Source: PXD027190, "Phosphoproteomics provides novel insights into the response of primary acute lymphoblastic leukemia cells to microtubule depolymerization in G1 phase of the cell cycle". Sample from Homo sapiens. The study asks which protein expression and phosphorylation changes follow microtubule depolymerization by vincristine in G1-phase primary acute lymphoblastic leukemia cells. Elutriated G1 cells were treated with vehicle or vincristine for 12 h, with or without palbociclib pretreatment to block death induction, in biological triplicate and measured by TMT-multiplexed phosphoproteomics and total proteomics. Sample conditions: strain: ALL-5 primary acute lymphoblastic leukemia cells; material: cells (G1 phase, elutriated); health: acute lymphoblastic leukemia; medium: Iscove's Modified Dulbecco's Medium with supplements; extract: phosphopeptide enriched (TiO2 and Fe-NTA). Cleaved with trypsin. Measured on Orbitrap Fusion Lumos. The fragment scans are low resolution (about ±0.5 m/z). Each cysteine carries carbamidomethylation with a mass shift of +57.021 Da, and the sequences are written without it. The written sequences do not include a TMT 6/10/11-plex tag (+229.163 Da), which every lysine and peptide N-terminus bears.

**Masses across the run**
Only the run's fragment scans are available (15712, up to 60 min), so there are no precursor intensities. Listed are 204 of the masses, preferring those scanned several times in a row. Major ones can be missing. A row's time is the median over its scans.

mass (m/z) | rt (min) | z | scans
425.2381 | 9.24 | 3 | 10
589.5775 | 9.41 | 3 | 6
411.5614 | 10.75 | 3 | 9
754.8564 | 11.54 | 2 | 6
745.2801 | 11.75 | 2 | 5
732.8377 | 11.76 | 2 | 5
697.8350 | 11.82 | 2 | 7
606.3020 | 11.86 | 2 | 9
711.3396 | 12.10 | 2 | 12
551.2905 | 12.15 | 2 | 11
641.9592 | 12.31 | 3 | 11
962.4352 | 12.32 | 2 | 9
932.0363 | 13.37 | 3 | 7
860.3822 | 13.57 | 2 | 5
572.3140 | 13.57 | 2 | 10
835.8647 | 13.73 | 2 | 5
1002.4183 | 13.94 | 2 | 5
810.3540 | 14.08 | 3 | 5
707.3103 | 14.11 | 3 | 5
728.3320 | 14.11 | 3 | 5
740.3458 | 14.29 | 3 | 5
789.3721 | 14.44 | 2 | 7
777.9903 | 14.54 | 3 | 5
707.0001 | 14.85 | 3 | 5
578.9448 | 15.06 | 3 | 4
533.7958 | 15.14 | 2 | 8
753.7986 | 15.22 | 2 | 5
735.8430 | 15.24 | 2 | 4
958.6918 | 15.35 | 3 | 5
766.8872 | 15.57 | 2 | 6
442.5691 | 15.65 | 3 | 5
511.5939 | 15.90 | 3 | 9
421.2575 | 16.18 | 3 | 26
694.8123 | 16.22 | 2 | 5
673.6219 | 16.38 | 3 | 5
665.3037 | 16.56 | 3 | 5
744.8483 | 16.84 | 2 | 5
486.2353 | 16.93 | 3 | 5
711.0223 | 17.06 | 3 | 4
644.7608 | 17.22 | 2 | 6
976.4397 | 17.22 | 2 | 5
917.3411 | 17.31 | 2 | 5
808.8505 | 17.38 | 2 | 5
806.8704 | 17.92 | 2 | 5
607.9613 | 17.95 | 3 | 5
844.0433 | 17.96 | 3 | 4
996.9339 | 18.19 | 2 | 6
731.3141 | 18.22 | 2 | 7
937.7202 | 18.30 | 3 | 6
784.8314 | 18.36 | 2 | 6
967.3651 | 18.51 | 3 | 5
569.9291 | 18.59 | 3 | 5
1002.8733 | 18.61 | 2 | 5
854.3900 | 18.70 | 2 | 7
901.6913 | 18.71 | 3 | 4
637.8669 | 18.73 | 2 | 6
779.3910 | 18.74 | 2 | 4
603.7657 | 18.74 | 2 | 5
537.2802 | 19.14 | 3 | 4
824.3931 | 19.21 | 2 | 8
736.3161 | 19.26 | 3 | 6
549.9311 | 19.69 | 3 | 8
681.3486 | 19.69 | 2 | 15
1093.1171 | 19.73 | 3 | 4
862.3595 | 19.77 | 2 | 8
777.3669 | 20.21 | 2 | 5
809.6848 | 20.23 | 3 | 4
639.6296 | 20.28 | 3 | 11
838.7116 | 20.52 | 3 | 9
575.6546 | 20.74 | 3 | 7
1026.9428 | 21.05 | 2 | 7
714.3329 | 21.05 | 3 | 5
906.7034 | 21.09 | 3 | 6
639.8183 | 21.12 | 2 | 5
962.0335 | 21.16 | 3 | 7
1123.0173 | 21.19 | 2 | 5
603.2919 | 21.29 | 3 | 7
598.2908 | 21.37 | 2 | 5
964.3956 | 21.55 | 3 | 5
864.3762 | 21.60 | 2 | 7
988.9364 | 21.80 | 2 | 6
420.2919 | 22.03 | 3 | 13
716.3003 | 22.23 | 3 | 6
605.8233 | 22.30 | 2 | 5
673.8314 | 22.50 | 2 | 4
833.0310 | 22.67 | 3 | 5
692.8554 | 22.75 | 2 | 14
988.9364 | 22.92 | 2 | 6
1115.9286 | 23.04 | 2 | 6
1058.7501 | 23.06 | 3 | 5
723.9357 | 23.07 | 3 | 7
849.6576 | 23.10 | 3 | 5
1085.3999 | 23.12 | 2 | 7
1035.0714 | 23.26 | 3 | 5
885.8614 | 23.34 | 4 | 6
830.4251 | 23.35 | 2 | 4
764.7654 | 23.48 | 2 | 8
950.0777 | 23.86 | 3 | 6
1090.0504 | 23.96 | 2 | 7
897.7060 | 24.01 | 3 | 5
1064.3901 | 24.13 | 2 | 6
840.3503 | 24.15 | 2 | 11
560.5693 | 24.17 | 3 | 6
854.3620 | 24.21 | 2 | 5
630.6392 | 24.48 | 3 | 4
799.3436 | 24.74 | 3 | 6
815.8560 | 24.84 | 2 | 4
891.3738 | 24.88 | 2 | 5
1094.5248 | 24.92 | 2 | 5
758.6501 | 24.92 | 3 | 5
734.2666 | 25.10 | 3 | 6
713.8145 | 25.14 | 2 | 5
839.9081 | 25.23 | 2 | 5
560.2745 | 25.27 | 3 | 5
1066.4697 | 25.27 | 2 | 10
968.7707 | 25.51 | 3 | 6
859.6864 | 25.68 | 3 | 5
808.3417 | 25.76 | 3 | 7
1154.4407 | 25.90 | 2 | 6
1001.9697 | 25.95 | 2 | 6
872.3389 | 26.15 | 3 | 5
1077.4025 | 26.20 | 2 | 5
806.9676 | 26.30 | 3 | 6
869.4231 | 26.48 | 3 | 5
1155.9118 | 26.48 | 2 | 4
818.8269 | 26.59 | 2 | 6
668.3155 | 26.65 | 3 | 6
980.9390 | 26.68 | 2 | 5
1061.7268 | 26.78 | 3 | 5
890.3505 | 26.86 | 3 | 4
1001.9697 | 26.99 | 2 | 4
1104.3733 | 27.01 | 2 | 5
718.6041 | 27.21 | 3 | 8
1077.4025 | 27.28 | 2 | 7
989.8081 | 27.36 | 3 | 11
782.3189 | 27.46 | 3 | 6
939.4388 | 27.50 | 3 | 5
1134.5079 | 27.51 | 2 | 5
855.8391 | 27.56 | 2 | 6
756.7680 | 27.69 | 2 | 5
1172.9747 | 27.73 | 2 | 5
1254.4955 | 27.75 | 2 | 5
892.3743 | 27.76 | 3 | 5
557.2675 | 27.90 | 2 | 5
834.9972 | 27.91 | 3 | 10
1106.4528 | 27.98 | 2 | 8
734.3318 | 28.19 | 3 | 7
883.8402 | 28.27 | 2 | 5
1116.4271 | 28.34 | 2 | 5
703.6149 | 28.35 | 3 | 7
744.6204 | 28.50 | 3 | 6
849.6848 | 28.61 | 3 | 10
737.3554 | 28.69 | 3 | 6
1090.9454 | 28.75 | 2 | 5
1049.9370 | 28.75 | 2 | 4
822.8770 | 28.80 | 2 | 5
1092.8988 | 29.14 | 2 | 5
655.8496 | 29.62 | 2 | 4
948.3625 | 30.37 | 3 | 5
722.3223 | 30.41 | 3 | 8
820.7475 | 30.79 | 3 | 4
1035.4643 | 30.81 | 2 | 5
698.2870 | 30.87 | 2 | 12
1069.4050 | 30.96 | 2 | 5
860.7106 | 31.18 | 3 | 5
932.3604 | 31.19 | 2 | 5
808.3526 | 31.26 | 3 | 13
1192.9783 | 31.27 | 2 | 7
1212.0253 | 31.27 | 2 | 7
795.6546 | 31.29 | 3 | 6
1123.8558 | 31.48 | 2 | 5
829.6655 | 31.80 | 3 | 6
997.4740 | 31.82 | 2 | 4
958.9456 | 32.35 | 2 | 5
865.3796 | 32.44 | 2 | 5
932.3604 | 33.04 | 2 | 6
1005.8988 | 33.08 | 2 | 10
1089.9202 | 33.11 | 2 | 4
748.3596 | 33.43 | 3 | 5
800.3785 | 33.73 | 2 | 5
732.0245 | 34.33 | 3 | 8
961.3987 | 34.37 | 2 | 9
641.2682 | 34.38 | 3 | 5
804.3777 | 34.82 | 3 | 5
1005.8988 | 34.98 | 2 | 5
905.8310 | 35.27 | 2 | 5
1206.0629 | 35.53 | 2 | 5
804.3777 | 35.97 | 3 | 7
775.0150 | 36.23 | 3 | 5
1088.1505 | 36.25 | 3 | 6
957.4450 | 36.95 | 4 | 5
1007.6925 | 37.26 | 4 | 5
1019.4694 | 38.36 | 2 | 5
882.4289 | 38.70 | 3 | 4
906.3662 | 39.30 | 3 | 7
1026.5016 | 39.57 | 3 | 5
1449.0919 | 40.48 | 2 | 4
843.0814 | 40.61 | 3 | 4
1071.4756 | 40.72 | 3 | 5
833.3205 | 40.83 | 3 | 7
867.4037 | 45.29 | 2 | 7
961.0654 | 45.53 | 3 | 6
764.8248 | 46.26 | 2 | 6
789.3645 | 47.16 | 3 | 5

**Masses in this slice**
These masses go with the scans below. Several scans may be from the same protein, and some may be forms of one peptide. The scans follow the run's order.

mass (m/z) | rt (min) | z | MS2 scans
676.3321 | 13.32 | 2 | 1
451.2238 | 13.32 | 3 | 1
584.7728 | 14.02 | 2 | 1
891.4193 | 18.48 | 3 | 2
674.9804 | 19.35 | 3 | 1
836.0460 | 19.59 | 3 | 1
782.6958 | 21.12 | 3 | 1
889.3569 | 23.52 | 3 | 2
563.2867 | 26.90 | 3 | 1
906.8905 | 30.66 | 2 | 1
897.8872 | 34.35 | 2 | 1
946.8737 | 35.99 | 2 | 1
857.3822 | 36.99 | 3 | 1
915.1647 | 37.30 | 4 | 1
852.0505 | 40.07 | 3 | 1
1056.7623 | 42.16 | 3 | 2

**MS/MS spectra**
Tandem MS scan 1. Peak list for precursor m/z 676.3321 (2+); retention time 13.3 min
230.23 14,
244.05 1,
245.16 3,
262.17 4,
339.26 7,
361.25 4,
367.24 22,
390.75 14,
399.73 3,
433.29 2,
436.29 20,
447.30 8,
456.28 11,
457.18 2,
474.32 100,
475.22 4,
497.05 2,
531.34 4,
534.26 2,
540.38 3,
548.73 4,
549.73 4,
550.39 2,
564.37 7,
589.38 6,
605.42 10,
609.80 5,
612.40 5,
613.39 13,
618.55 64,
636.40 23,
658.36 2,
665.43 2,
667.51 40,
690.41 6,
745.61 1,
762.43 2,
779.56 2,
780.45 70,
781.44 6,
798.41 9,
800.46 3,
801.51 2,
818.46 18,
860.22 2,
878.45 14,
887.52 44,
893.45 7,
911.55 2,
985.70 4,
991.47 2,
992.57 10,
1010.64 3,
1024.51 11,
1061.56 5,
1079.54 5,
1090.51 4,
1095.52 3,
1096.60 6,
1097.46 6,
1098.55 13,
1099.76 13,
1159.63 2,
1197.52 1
Sequence: HS(+79.97)QTDLVSR (confidence 99%)
Protein: Tumor protein p53-inducible protein 11 (TP53I11, O14683)
Fragment ions: 245.16 [y2-NH3] | 262.17 [y2] | 339.26 [a1] | 361.25 [y3] | 367.24 [b1] | 390.75 [b5-H3PO4²⁺] | 436.29 [b2-H3PO4] | 447.30 [b6-H3PO4²⁺] | 456.28 [y4-H2O] | 474.32 [y4] | 475.22 [y4 13C] | 534.26 [b2] | 540.38 [b8-H3PO4²⁺] | 564.37 [b3-H3PO4] | 589.38 [y5] | 665.43 [b4-H3PO4] | 667.51 [p-H2O²⁺] | 690.41 [y6] | 780.45 [b5-H3PO4] | 781.44 [b5-H3PO4 13C] | 800.46 [y7-H2O] | 818.46 [y7] | 878.45 [b5] | 887.52 [y8-H3PO4] | 893.45 [b6-H3PO4] | 991.47 [b6] | 992.57 [b7-H3PO4] | 1079.54 [b8-H3PO4] | 1090.51 [b7] | 1159.63 [b8-H2O]

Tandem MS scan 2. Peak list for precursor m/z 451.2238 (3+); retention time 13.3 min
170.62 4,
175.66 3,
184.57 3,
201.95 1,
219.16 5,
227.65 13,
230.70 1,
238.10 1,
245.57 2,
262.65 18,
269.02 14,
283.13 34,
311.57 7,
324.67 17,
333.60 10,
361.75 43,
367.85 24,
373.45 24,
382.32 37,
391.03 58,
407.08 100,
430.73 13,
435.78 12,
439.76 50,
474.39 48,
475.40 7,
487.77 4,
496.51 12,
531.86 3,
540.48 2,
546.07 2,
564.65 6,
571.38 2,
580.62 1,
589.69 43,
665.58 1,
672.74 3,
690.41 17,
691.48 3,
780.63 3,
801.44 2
Sequence: HS(+79.97)QTDLVSR (confidence 98%)
Protein: Tumor protein p53-inducible protein 11 (TP53I11, O14683)
Fragment ions: 184.57 [b1²⁺] | 283.13 [b3-H3PO4²⁺] | 333.60 [b4-H3PO4²⁺] | 373.45 [b4-H2O²⁺] | 382.32 [b4²⁺] | 391.03 [b5-H3PO4²⁺] | 430.73 [b5-H2O²⁺] | 439.76 [b5²⁺] | 474.39 [y4] | 475.40 [y4 13C] | 496.51 [b6²⁺] | 546.07 [b7²⁺] | 564.65 [b3-H3PO4] | 589.69 [b8²⁺ or y5] | 665.58 [b4-H3PO4] | 690.41 [y6] | 691.48 [y6 13C] | 780.63 [b5-H3PO4]

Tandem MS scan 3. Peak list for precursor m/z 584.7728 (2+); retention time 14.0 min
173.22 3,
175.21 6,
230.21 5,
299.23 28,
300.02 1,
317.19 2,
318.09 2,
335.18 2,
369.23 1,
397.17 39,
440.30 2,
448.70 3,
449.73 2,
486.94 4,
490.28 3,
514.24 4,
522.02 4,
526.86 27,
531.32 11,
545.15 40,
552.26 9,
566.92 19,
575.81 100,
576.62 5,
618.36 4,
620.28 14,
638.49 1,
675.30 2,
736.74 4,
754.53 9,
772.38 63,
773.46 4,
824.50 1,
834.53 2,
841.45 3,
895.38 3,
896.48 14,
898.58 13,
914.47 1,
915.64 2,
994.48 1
Sequence: S(+79.97)PGSPVCR (confidence 99%)
Protein: Glucocorticoid-induced transcript 1 protein (GLCCI1, Q86VQ1)
Fragment ions: 175.21 [y1] | 317.19 [y2-H2O] | 318.09 [y2-NH3] | 335.18 [y2] | 369.23 [a1] | 397.17 [b1] | 514.24 [y4-NH3] | 531.32 [y4] | 575.81 [p-H2O²⁺] | 618.36 [y5] | 620.28 [b4-H2O] | 772.38 [y7] | 773.46 [y7 13C] | 834.53 [b6] | 896.48 [b7-H3PO4] | 994.48 [b7]

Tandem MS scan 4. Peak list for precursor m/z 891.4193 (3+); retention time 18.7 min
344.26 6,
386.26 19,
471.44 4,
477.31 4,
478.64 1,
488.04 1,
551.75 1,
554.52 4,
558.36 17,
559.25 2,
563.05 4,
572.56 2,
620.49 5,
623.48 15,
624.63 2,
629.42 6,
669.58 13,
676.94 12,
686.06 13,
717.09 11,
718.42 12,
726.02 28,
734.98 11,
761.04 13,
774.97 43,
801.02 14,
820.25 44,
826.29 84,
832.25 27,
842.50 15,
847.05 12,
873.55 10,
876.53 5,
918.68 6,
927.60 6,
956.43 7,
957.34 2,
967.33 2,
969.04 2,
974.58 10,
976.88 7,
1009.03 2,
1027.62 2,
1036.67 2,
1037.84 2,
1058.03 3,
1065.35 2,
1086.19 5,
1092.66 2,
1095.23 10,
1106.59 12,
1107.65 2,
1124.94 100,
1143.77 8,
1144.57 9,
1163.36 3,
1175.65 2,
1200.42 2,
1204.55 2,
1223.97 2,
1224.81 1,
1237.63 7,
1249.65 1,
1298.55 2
Sequence: RPAS(+79.97)PSS(+79.97)PEHLPATPAESPAQR (confidence 65%); RPASPS(+79.97)S(+79.97)PEHLPATPAESPAQR (confidence 20%); RPAS(+79.97)PS(+79.97)SPEHLPATPAESPAQR (confidence 10%)
Localization is not certain.
Protein: Sin3 histone deacetylase corepressor complex component SDS3 (SUDS3, Q9H7L9)
Fragment ions under the best match: 344.26 [y6²⁺] | 386.26 [b1] | 471.44 [y4] | 558.36 [y5] | 559.25 [y5 13C] | 563.05 [y11²⁺] | 623.48 [b4-H3PO4] | 624.63 [b4-H3PO4 13C] | 669.58 [b10-H3PO4²⁺] | 718.42 [b10²⁺] | 726.02 [b11-H3PO4²⁺] | 734.98 [b18³⁺] | 774.97 [b11²⁺] | 801.02 [y15²⁺] | 927.60 [y18-H3PO4²⁺] | 956.43 [y9] | 957.34 [y9 13C] | 974.58 [b7-H3PO4] | 976.88 [y18²⁺] | 1027.62 [y10] | 1058.03 [b17²⁺] | 1095.23 [y21-H3PO4²⁺ or y20²⁺] | 1106.59 [y11-H2O] | 1107.65 [y11-H2O 13C] | 1124.94 [y11] | 1237.63 [y12]

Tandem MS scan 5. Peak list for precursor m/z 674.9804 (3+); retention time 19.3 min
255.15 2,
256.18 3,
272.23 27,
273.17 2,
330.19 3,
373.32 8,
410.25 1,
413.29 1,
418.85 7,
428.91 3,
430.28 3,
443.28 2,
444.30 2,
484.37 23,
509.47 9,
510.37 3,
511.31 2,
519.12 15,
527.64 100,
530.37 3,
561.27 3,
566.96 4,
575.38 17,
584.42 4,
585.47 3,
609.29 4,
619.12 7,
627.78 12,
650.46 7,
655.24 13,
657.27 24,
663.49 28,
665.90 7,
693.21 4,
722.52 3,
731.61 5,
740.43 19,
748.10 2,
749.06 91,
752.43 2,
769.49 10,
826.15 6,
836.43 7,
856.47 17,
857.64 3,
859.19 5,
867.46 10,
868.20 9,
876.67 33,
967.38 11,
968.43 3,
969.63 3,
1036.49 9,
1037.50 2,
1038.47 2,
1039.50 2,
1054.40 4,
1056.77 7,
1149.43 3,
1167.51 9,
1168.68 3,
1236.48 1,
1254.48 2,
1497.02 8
Sequence: NS(+79.97)PNNMSLSNQPGTPR (confidence 99%)
Protein: Single-stranded DNA-binding protein 2 (SSBP2, P81877)
Fragment ions: 272.23 [y2] | 373.32 [y3] | 413.29 [b2-H3PO4] | 428.91 [y8²⁺] | 430.28 [y4] | 484.37 [b6²⁺] | 509.47 [y5-H2O] | 527.64 [y5] | 575.38 [b8-H2O²⁺] | 584.42 [b8²⁺] | 627.78 [b9²⁺] | 655.24 [y6] | 722.52 [b4] | 749.06 [b11²⁺] | 769.49 [y7] | 826.15 [b13²⁺] | 836.43 [b5] | 856.47 [y8] | 857.64 [y8 13C] | 867.46 [b14-H2O²⁺] | 876.67 [b14²⁺] | 967.38 [b6] | 968.43 [b6 13C] | 1036.49 [b7-H2O] | 1037.50 [b7-H2O 13C] | 1054.40 [b7] | 1056.77 [y10] | 1167.51 [b8] | 1168.68 [b8 13C] | 1254.48 [b9]

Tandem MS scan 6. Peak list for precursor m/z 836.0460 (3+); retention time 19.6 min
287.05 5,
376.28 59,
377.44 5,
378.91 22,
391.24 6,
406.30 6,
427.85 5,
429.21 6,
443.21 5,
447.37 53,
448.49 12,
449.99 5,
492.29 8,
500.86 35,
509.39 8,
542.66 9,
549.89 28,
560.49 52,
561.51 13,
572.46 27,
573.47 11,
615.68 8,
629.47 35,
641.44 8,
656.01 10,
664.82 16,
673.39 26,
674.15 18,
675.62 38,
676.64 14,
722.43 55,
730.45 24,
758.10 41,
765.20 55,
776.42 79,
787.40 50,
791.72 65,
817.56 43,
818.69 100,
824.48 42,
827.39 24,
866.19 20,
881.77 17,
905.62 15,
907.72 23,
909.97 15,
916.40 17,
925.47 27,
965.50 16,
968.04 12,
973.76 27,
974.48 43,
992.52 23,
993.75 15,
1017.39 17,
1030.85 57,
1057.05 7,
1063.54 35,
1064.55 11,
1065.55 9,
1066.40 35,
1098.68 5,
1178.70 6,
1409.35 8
Sequence: GRES(+79.97)DEDTEDASETDLAK (confidence 99%)
Protein: Sin3 histone deacetylase corepressor complex component SDS3 (SUDS3, Q9H7L9)
Fragment ions: 376.28 [y1] | 377.44 [y1 13C] | 378.91 [b5-H3PO4²⁺] | 427.85 [b5²⁺] | 429.21 [y2-H2O] | 447.37 [y2] | 448.49 [y2 13C] | 492.29 [b6²⁺] | 500.86 [b7-H3PO4²⁺] | 549.89 [b7²⁺] | 560.49 [y3] | 561.51 [y3 13C] | 572.46 [b3] | 573.47 [b3 13C] | 615.68 [b9-H3PO4²⁺] | 641.44 [b4-H3PO4] | 656.01 [b9-H2O²⁺] | 664.82 [b9²⁺] | 673.39 [b10-H3PO4²⁺] | 675.62 [y4] | 676.64 [y4 13C] | 722.43 [b10²⁺] | 758.10 [b11²⁺] | 776.42 [y5] | 866.19 [b13²⁺] | 905.62 [y6] | 916.40 [b14²⁺] | 968.04 [y15²⁺] | 973.76 [b15²⁺] | 992.52 [y7] | 1017.39 [b17-H3PO4²⁺] | 1030.85 [b16²⁺] | 1057.05 [b17-H2O²⁺] | 1063.54 [y8] | 1064.55 [y8 13C] | 1066.40 [b17²⁺] | 1098.68 [b7] | 1178.70 [y9]

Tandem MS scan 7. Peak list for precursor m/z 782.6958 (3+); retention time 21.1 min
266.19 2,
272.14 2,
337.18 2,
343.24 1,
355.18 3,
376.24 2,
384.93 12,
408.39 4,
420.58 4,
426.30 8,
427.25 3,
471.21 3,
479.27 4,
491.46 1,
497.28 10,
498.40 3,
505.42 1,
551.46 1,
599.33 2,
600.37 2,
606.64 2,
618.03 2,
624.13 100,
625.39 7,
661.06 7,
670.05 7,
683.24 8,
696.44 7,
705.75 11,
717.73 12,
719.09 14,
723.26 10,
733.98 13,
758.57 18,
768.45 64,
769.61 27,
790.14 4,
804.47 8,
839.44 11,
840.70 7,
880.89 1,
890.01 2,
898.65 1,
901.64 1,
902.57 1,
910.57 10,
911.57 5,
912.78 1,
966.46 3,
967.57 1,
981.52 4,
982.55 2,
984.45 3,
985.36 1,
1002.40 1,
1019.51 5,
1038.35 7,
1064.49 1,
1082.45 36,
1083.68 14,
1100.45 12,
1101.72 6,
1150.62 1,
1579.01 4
Sequence: GPS(+79.97)PSS(+79.97)PTPPAAAAPAEQAPR (confidence 60%); GPS(+79.97)PS(+79.97)SPTPPAAAAPAEQAPR (confidence 25%); GPSPS(+79.97)S(+79.97)PTPPAAAAPAEQAPR (confidence 10%)
Localization is not certain.
Protein: Glucocorticoid-induced transcript 1 protein (GLCCI1, Q86VQ1)
Fragment ions under the best match: 272.14 [y2] | 343.24 [y3] | 384.93 [y7²⁺] | 471.21 [y4] | 600.37 [y5] | 624.13 [y13²⁺] | 670.05 [b12-H3PO4²⁺] | 683.24 [b11²⁺] | 705.75 [b13-H3PO4²⁺] | 719.09 [b12²⁺] | 723.26 [y15²⁺] | 768.45 [y7] | 769.61 [y7 13C] | 804.47 [b6-H3PO4] | 839.44 [y8] | 910.57 [y9] | 911.57 [y9 13C] | 1002.40 [b8-H3PO4] | 1082.45 [b8-H2O] | 1100.45 [b8]

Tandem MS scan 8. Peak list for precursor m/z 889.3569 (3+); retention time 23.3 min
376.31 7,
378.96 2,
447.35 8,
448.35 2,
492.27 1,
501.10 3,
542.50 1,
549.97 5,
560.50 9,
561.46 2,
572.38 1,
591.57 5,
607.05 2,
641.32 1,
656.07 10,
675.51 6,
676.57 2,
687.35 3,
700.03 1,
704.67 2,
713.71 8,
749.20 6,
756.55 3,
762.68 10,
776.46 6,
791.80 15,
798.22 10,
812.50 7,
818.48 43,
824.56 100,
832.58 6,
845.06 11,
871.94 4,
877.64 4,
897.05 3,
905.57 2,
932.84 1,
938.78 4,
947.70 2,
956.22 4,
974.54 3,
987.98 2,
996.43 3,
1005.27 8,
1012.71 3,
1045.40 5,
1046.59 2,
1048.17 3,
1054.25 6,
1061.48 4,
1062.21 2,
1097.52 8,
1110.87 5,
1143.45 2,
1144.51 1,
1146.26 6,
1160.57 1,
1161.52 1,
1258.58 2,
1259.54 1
Compared with scan 6, the neutral mass is about 159.93 Da heavier. The peaks in common include that scan's b3, y1, y2, y3, y4, y5 and y6. Moved by the same mass, divided by the ion's charge: scan 6's b14²⁺ to 996.43.
Sequence: GRES(+79.97)DEDT(+79.97)EDAS(+79.97)ETDLAK (confidence 98%)
Protein: Sin3 histone deacetylase corepressor complex component SDS3 (SUDS3, Q9H7L9)
Fragment ions: 376.31 [y1] | 447.35 [y2] | 448.35 [y2 13C] | 560.50 [y3] | 561.46 [y3 13C] | 572.38 [b3] | 656.07 [b9-H3PO4²⁺] | 675.51 [y4] | 676.57 [y4 13C] | 713.71 [b10-H3PO4²⁺] | 756.55 [b5-H3PO4] | 762.68 [b10²⁺] | 776.46 [y5] | 798.22 [b11²⁺] | 832.58 [b12-H3PO4²⁺] | 897.05 [b13-H3PO4²⁺] | 905.57 [y6] | 974.54 [y7-H3PO4] | 996.43 [b14²⁺] | 1061.48 [b16-H3PO4²⁺] | 1160.57 [y9-H3PO4] | 1258.58 [y9] | 1259.54 [y9 13C]

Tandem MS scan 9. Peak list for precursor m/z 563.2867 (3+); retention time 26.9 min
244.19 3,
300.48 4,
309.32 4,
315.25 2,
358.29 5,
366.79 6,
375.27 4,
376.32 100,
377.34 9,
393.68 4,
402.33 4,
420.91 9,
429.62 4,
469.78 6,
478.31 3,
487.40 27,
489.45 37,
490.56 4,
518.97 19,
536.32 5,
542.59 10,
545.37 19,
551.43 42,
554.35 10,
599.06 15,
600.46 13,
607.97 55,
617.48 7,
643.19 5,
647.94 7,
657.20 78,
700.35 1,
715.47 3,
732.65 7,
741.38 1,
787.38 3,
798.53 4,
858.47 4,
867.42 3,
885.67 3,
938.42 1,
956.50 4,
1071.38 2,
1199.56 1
Sequence: SAS(+79.97)WGSADQLK (confidence 75%); S(+79.97)ASWGSADQLK (confidence 25%)
Localization is not certain.
Protein: Glucocorticoid-induced transcript 1 protein (GLCCI1, Q86VQ1)
Fragment ions under the best match: 309.32 [y3²⁺] | 358.29 [y1-H2O] | 366.79 [y4²⁺] | 376.32 [y1] | 377.34 [y1 13C] | 402.33 [y5²⁺] | 469.78 [b7-H2O²⁺] | 487.40 [b8-H3PO4²⁺] | 489.45 [y2] | 490.56 [y2 13C] | 536.32 [b8²⁺] | 551.43 [b9-H3PO4²⁺] | 600.46 [b9²⁺ or y3-NH3] | 607.97 [b10-H3PO4²⁺] | 617.48 [y3] | 647.94 [b10-H2O²⁺] | 657.20 [b10²⁺] | 700.35 [b5-H3PO4] | 715.47 [y4-NH3] | 732.65 [y4] | 741.38 [b4] | 787.38 [b6-H3PO4] | 798.53 [b5] | 858.47 [b7-H3PO4] | 867.42 [b6-H2O] | 956.50 [b7] | 1199.56 [b9]

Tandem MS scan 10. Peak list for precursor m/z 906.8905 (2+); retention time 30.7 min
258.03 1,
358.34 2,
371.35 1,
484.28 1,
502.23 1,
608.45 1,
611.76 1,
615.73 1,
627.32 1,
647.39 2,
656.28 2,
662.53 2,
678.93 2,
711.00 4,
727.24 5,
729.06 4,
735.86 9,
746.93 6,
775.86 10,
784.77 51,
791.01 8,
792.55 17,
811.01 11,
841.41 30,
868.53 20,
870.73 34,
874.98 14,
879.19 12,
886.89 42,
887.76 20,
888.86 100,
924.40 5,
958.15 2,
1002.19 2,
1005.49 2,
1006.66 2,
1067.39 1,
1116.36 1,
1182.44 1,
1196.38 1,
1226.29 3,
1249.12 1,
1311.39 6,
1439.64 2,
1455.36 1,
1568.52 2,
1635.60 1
Sequence: QGPSGS(+79.97)EDDEQELL (confidence 85%)
Protein: Sodium/hydrogen exchanger 8 (SLC9A8, Q9Y2E8)
Fragment ions: 358.34 [b1] | 924.40 [a7] | 1067.39 [b8] | 1116.36 [y10-H3PO4] | 1182.44 [b9] | 1311.39 [b10] | 1439.64 [b11]

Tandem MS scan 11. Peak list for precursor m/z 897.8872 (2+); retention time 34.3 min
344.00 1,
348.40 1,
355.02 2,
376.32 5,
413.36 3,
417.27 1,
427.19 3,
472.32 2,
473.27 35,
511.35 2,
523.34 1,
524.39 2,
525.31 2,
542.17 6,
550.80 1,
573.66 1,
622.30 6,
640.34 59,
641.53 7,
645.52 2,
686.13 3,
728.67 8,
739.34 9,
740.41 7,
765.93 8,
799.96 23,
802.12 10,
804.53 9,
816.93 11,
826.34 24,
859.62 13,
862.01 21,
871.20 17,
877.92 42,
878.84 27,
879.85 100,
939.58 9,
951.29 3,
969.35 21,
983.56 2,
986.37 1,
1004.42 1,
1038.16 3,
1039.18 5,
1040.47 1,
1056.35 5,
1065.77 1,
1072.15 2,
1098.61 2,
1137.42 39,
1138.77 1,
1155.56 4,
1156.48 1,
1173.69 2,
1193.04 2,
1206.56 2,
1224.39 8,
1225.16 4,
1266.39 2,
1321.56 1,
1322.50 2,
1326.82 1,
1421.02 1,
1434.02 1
Sequence: Y(+79.97)S(+79.97)EPRGY(+79.97)PK (confidence 98%)
Protein: Pro-FMRFamide-related neuropeptide VF (NPVF, Q9HCQ7)
Fragment ions: 376.32 [y1] | 473.27 [b1 or y2] | 542.17 [b2-H3PO4] | 622.30 [b2-H2O] | 640.34 [b2] | 641.53 [b2 13C] | 1155.56 [y7] | 1156.48 [y7 13C] | 1224.39 [b7-H3PO4] | 1321.56 [b8-H3PO4]

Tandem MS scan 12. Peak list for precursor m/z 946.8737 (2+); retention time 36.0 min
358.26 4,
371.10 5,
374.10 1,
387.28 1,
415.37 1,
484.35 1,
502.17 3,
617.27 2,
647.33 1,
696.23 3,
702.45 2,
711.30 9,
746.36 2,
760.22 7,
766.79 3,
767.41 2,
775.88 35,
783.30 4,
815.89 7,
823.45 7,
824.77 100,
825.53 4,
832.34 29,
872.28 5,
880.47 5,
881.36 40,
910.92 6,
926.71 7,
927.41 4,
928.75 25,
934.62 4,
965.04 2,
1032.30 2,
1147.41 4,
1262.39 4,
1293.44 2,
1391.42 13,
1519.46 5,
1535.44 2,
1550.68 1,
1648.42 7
Against scan 10, the neutral mass is about 79.97 Da heavier. The peaks in common include scan 10's b1. Shifted by that mass: scan 10's b8 to 1147.41, b9 to 1262.39, b10 to 1391.42, b11 to 1519.46.
Sequence: QGPS(+79.97)GS(+79.97)EDDEQELL (confidence 90%)
Protein: Sodium/hydrogen exchanger 8 (SLC9A8, Q9Y2E8)
Fragment ions: 358.26 [b1] | 374.10 [y3] | 387.28 [a2] | 502.17 [y4] | 711.30 [b11-H3PO4²⁺] | 746.36 [y6] | 775.88 [b12-H3PO4²⁺] | 832.34 [b13-H3PO4²⁺] | 1032.30 [b7] | 1147.41 [b8] | 1262.39 [b9] | 1293.44 [b10-H3PO4] | 1391.42 [b10] | 1519.46 [b11] | 1550.68 [b12-H3PO4] | 1648.42 [b12]

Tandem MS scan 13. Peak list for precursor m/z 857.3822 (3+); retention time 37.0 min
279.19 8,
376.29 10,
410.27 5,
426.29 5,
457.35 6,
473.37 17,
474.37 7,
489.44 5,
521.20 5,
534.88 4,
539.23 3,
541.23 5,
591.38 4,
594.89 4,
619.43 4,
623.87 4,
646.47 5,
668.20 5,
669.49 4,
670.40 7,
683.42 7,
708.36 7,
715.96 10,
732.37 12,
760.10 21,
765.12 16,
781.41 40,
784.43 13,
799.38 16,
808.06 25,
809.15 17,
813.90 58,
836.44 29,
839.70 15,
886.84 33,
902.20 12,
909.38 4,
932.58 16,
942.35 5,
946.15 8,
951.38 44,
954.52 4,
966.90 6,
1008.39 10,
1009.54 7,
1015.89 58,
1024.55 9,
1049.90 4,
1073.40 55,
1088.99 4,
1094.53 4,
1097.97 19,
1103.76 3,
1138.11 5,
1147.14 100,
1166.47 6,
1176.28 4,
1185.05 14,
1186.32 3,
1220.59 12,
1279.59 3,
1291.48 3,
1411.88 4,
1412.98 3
Sequence: NLPS(+79.97)DSQDLGQHGLEEDFM(+15.99)L (confidence 75%); NLPSDS(+79.97)QDLGQHGLEEDFM(+15.99)L (confidence 20%)
Localization is not certain.
Protein: Serglycin (SRGN, P10124)
Fragment ions under the best match: 279.19 [y2] | 426.29 [y3] | 457.35 [b2] | 541.23 [y4] | 646.47 [y11²⁺] | 670.40 [y5] | 760.10 [y13²⁺] | 799.38 [y6] | 836.44 [b5] | 886.84 [b14²⁺] | 902.20 [b15-H3PO4²⁺] | 951.38 [b15²⁺] | 1008.39 [y18-H3PO4²⁺] | 1015.89 [b16²⁺] | 1073.40 [b17²⁺] | 1097.97 [b18-H3PO4²⁺] | 1166.47 [b8] | 1279.59 [b9] | 1291.48 [y11]

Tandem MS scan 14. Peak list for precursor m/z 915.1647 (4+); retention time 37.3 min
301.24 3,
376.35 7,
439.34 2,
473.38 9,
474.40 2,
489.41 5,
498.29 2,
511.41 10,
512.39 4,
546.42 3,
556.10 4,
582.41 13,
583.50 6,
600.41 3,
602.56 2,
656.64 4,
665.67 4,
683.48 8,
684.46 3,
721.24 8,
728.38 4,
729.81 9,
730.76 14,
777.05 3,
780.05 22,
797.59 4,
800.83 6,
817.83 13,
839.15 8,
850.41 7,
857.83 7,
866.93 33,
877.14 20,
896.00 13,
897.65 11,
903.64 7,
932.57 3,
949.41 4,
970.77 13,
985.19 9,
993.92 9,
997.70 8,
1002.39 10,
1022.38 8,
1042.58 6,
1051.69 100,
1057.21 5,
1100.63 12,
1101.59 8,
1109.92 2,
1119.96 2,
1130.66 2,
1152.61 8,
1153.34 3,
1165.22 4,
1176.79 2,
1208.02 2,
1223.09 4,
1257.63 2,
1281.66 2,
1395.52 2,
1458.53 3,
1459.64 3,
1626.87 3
Sequence: APLATGEDDDDEVPDLVENFDEAS(+79.97)KNEAN (confidence 90%)
Protein: Transcription factor BTF3 (BTF3, P20290)
Fragment ions: 301.24 [b1] | 511.41 [b3] | 512.39 [b3 13C] | 582.41 [b4] | 583.50 [b4 13C] | 683.48 [b5] | 684.46 [b5 13C] | 729.81 [b12²⁺] | 839.15 [y12²⁺] | 896.00 [y14-H3PO4²⁺] | 993.92 [y15-H2O²⁺ or y15-NH3²⁺] | 1002.39 [y15²⁺ or y16-H3PO4²⁺] | 1042.58 [y7] | 1100.63 [y17²⁺] | 1165.22 [y18²⁺] | 1458.53 [b12] | 1459.64 [y23²⁺]

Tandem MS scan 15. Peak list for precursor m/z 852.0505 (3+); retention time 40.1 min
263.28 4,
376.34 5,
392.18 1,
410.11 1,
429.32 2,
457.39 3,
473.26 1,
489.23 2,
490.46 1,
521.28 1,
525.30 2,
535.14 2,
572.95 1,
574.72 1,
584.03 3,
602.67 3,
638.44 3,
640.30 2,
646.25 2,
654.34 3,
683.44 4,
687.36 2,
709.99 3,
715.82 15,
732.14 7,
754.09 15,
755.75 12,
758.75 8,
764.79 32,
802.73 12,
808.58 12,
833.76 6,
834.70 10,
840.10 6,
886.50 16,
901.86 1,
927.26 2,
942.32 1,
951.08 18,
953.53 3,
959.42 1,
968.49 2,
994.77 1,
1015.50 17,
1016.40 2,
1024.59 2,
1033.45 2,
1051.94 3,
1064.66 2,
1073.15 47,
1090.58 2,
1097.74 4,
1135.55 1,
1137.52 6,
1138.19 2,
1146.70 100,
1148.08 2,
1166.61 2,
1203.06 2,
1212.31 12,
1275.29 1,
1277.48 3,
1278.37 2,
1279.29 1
Sequence: NLPS(+79.97)DSQDLGQHGLEEDFML (confidence 60%); NLPSDS(+79.97)QDLGQHGLEEDFML (confidence 40%)
Localization is not certain.
Protein: Serglycin (SRGN, P10124)
Fragment ions under the best match: 263.28 [y2] | 457.39 [b2] | 525.30 [y4] | 638.44 [y11²⁺] | 654.34 [y5] | 886.50 [b14²⁺] | 951.08 [b15²⁺] | 1015.50 [b16²⁺] | 1073.15 [b17²⁺] | 1090.58 [y9] | 1097.74 [b18-H3PO4²⁺] | 1137.52 [b18-H2O²⁺] | 1146.70 [b18²⁺] | 1203.06 [b19-H2O²⁺] | 1212.31 [b19²⁺]

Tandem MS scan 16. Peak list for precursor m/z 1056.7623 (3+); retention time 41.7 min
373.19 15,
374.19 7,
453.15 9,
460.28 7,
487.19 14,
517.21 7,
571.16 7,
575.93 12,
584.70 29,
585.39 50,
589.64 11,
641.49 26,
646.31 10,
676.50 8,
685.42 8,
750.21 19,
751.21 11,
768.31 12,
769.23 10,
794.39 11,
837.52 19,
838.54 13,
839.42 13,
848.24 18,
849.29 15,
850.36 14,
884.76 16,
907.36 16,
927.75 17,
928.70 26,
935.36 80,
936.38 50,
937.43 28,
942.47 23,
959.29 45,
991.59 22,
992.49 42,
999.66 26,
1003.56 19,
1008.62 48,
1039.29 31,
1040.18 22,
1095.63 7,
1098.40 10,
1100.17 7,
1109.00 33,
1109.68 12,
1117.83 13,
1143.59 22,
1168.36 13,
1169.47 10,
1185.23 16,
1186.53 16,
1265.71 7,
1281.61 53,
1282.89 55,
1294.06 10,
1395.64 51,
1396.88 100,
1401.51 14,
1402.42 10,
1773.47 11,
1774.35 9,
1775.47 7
Sequence: DDGEM(+15.99)GGNFLNPFQSESYSPSMTM(+15.99)S(+79.97)V (confidence 50%); DDGEM(+15.99)GGNFLNPFQSESYSPSMT(+79.97)M(+15.99)SV (confidence 15%); DDGEM(+15.99)GGNFLNPFQSESYSPS(+79.97)MTM(+15.99)SV (confidence 10%); DDGEM(+15.99)GGNFLNPFQSESYS(+79.97)PSMTM(+15.99)SV (confidence 10%)
Localization is not certain.
Protein: Single-stranded DNA-binding protein 2 (SSBP2, P81877)
Fragment ions under the best match: 460.28 [b2] | 517.21 [b3] | 641.49 [b10²⁺] | 646.31 [b4] | 750.21 [y7-H3PO4] | 837.52 [y8-H3PO4] | 838.54 [y8-H3PO4 13C] | 848.24 [y7] | 884.76 [b14²⁺] | 907.36 [b7] | 927.75 [b15²⁺] | 935.36 [y8] | 936.38 [y8 13C] | 992.49 [b16²⁺] | 1003.56 [b8-H2O] | 1098.40 [y9] | 1117.83 [b18²⁺] | 1168.36 [b9] | 1169.47 [b9 13C] | 1185.23 [y10] | 1281.61 [b10] | 1395.64 [b11] | 1401.51 [y12] | 1402.42 [y12 13C] | 1773.47 [y15] | 1774.35 [y15 13C]

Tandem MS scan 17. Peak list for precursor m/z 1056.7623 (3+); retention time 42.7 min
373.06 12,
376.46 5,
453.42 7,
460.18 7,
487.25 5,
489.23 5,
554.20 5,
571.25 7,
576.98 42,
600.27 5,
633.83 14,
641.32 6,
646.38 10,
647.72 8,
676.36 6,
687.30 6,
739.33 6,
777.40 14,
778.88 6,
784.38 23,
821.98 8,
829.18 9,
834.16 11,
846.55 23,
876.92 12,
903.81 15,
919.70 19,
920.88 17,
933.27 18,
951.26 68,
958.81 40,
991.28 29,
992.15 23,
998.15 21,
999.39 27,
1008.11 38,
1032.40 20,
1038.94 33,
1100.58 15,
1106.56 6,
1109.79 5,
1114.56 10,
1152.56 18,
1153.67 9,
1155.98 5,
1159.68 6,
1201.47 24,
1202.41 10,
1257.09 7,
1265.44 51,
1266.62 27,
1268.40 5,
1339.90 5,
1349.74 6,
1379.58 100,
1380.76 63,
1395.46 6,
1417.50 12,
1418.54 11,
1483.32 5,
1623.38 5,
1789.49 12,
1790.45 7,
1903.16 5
Sequence: DDGEMGGNFLNPFQSESYS(+79.97)PSM(+15.99)TM(+15.99)SV (confidence 95%)
Protein: Single-stranded DNA-binding protein 2 (SSBP2, P81877)
Fragment ions: 453.42 [y4] | 460.18 [b2] | 489.23 [a3] | 576.98 [b9²⁺] | 600.27 [y5] | 646.38 [b4] | 687.30 [y6] | 777.40 [b5] | 784.38 [y7] | 933.27 [y8-H2O] | 951.26 [y8] | 1100.58 [b18-H2O²⁺] | 1109.79 [b18²⁺] | 1114.56 [y9] | 1152.56 [b9] | 1153.67 [b9 13C] | 1201.47 [y10] | 1202.41 [y10 13C] | 1265.44 [b10] | 1266.62 [b10 13C] | 1349.74 [b22-H2O²⁺] | 1379.58 [b11] | 1380.76 [b11 13C] | 1417.50 [y12] | 1418.54 [y12 13C]

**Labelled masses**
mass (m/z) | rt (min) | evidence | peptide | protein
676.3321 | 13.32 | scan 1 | HS(+79.97)QTDLVSR | TP53I11
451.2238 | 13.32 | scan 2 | HS(+79.97)QTDLVSR | TP53I11
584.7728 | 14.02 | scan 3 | S(+79.97)PGSPVCR | GLCCI1
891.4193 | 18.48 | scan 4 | RPAS(+79.97)PSS(+79.97)PEHLPATPAESPAQR (site uncertain) | SUDS3
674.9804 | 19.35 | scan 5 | NS(+79.97)PNNMSLSNQPGTPR | SSBP2
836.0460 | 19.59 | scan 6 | GRES(+79.97)DEDTEDASETDLAK | SUDS3
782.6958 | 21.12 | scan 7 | GPS(+79.97)PSS(+79.97)PTPPAAAAPAEQAPR (site uncertain) | GLCCI1
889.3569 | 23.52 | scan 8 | GRES(+79.97)DEDT(+79.97)EDAS(+79.97)ETDLAK | SUDS3
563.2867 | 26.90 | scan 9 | SAS(+79.97)WGSADQLK (site uncertain) | GLCCI1
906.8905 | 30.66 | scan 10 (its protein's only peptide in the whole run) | QGPSGS(+79.97)EDDEQELL | SLC9A8 (rests on one peptide)
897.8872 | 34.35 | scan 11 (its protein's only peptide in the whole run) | Y(+79.97)S(+79.97)EPRGY(+79.97)PK | NPVF (rests on one peptide)
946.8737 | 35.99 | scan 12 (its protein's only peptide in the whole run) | QGPS(+79.97)GS(+79.97)EDDEQELL | SLC9A8 (rests on one peptide)
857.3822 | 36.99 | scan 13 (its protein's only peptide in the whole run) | NLPS(+79.97)DSQDLGQHGLEEDFM(+15.99)L (site uncertain) | SRGN (rests on one peptide)
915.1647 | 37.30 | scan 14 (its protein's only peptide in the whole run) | APLATGEDDDDEVPDLVENFDEAS(+79.97)KNEAN | BTF3 (rests on one peptide)
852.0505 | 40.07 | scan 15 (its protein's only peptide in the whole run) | NLPS(+79.97)DSQDLGQHGLEEDFML (site uncertain) | SRGN (rests on one peptide)
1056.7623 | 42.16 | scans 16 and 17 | DDGEMGGNFLNPFQSESYS(+79.97)PSM(+15.99)TM(+15.99)SV | SSBP2

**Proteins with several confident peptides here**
- Scans 3, 7 and 9: 3 peptides of Glucocorticoid-induced transcript 1 protein (GLCCI1, Q86VQ1). These scans cover residues 103-123, 145-152 and 221-231 of its 547 residues.
- Scans 4, 6 and 8: 2 peptides of Sin3 histone deacetylase corepressor complex component SDS3 (SUDS3, Q9H7L9). These scans cover residues 42-59 and 231-252 of its 328 residues.
- Scans 5, 16 and 17: 2 peptides of Single-stranded DNA-binding protein 2 (SSBP2, P81877). These scans cover residues 320-361 of its 361 residues.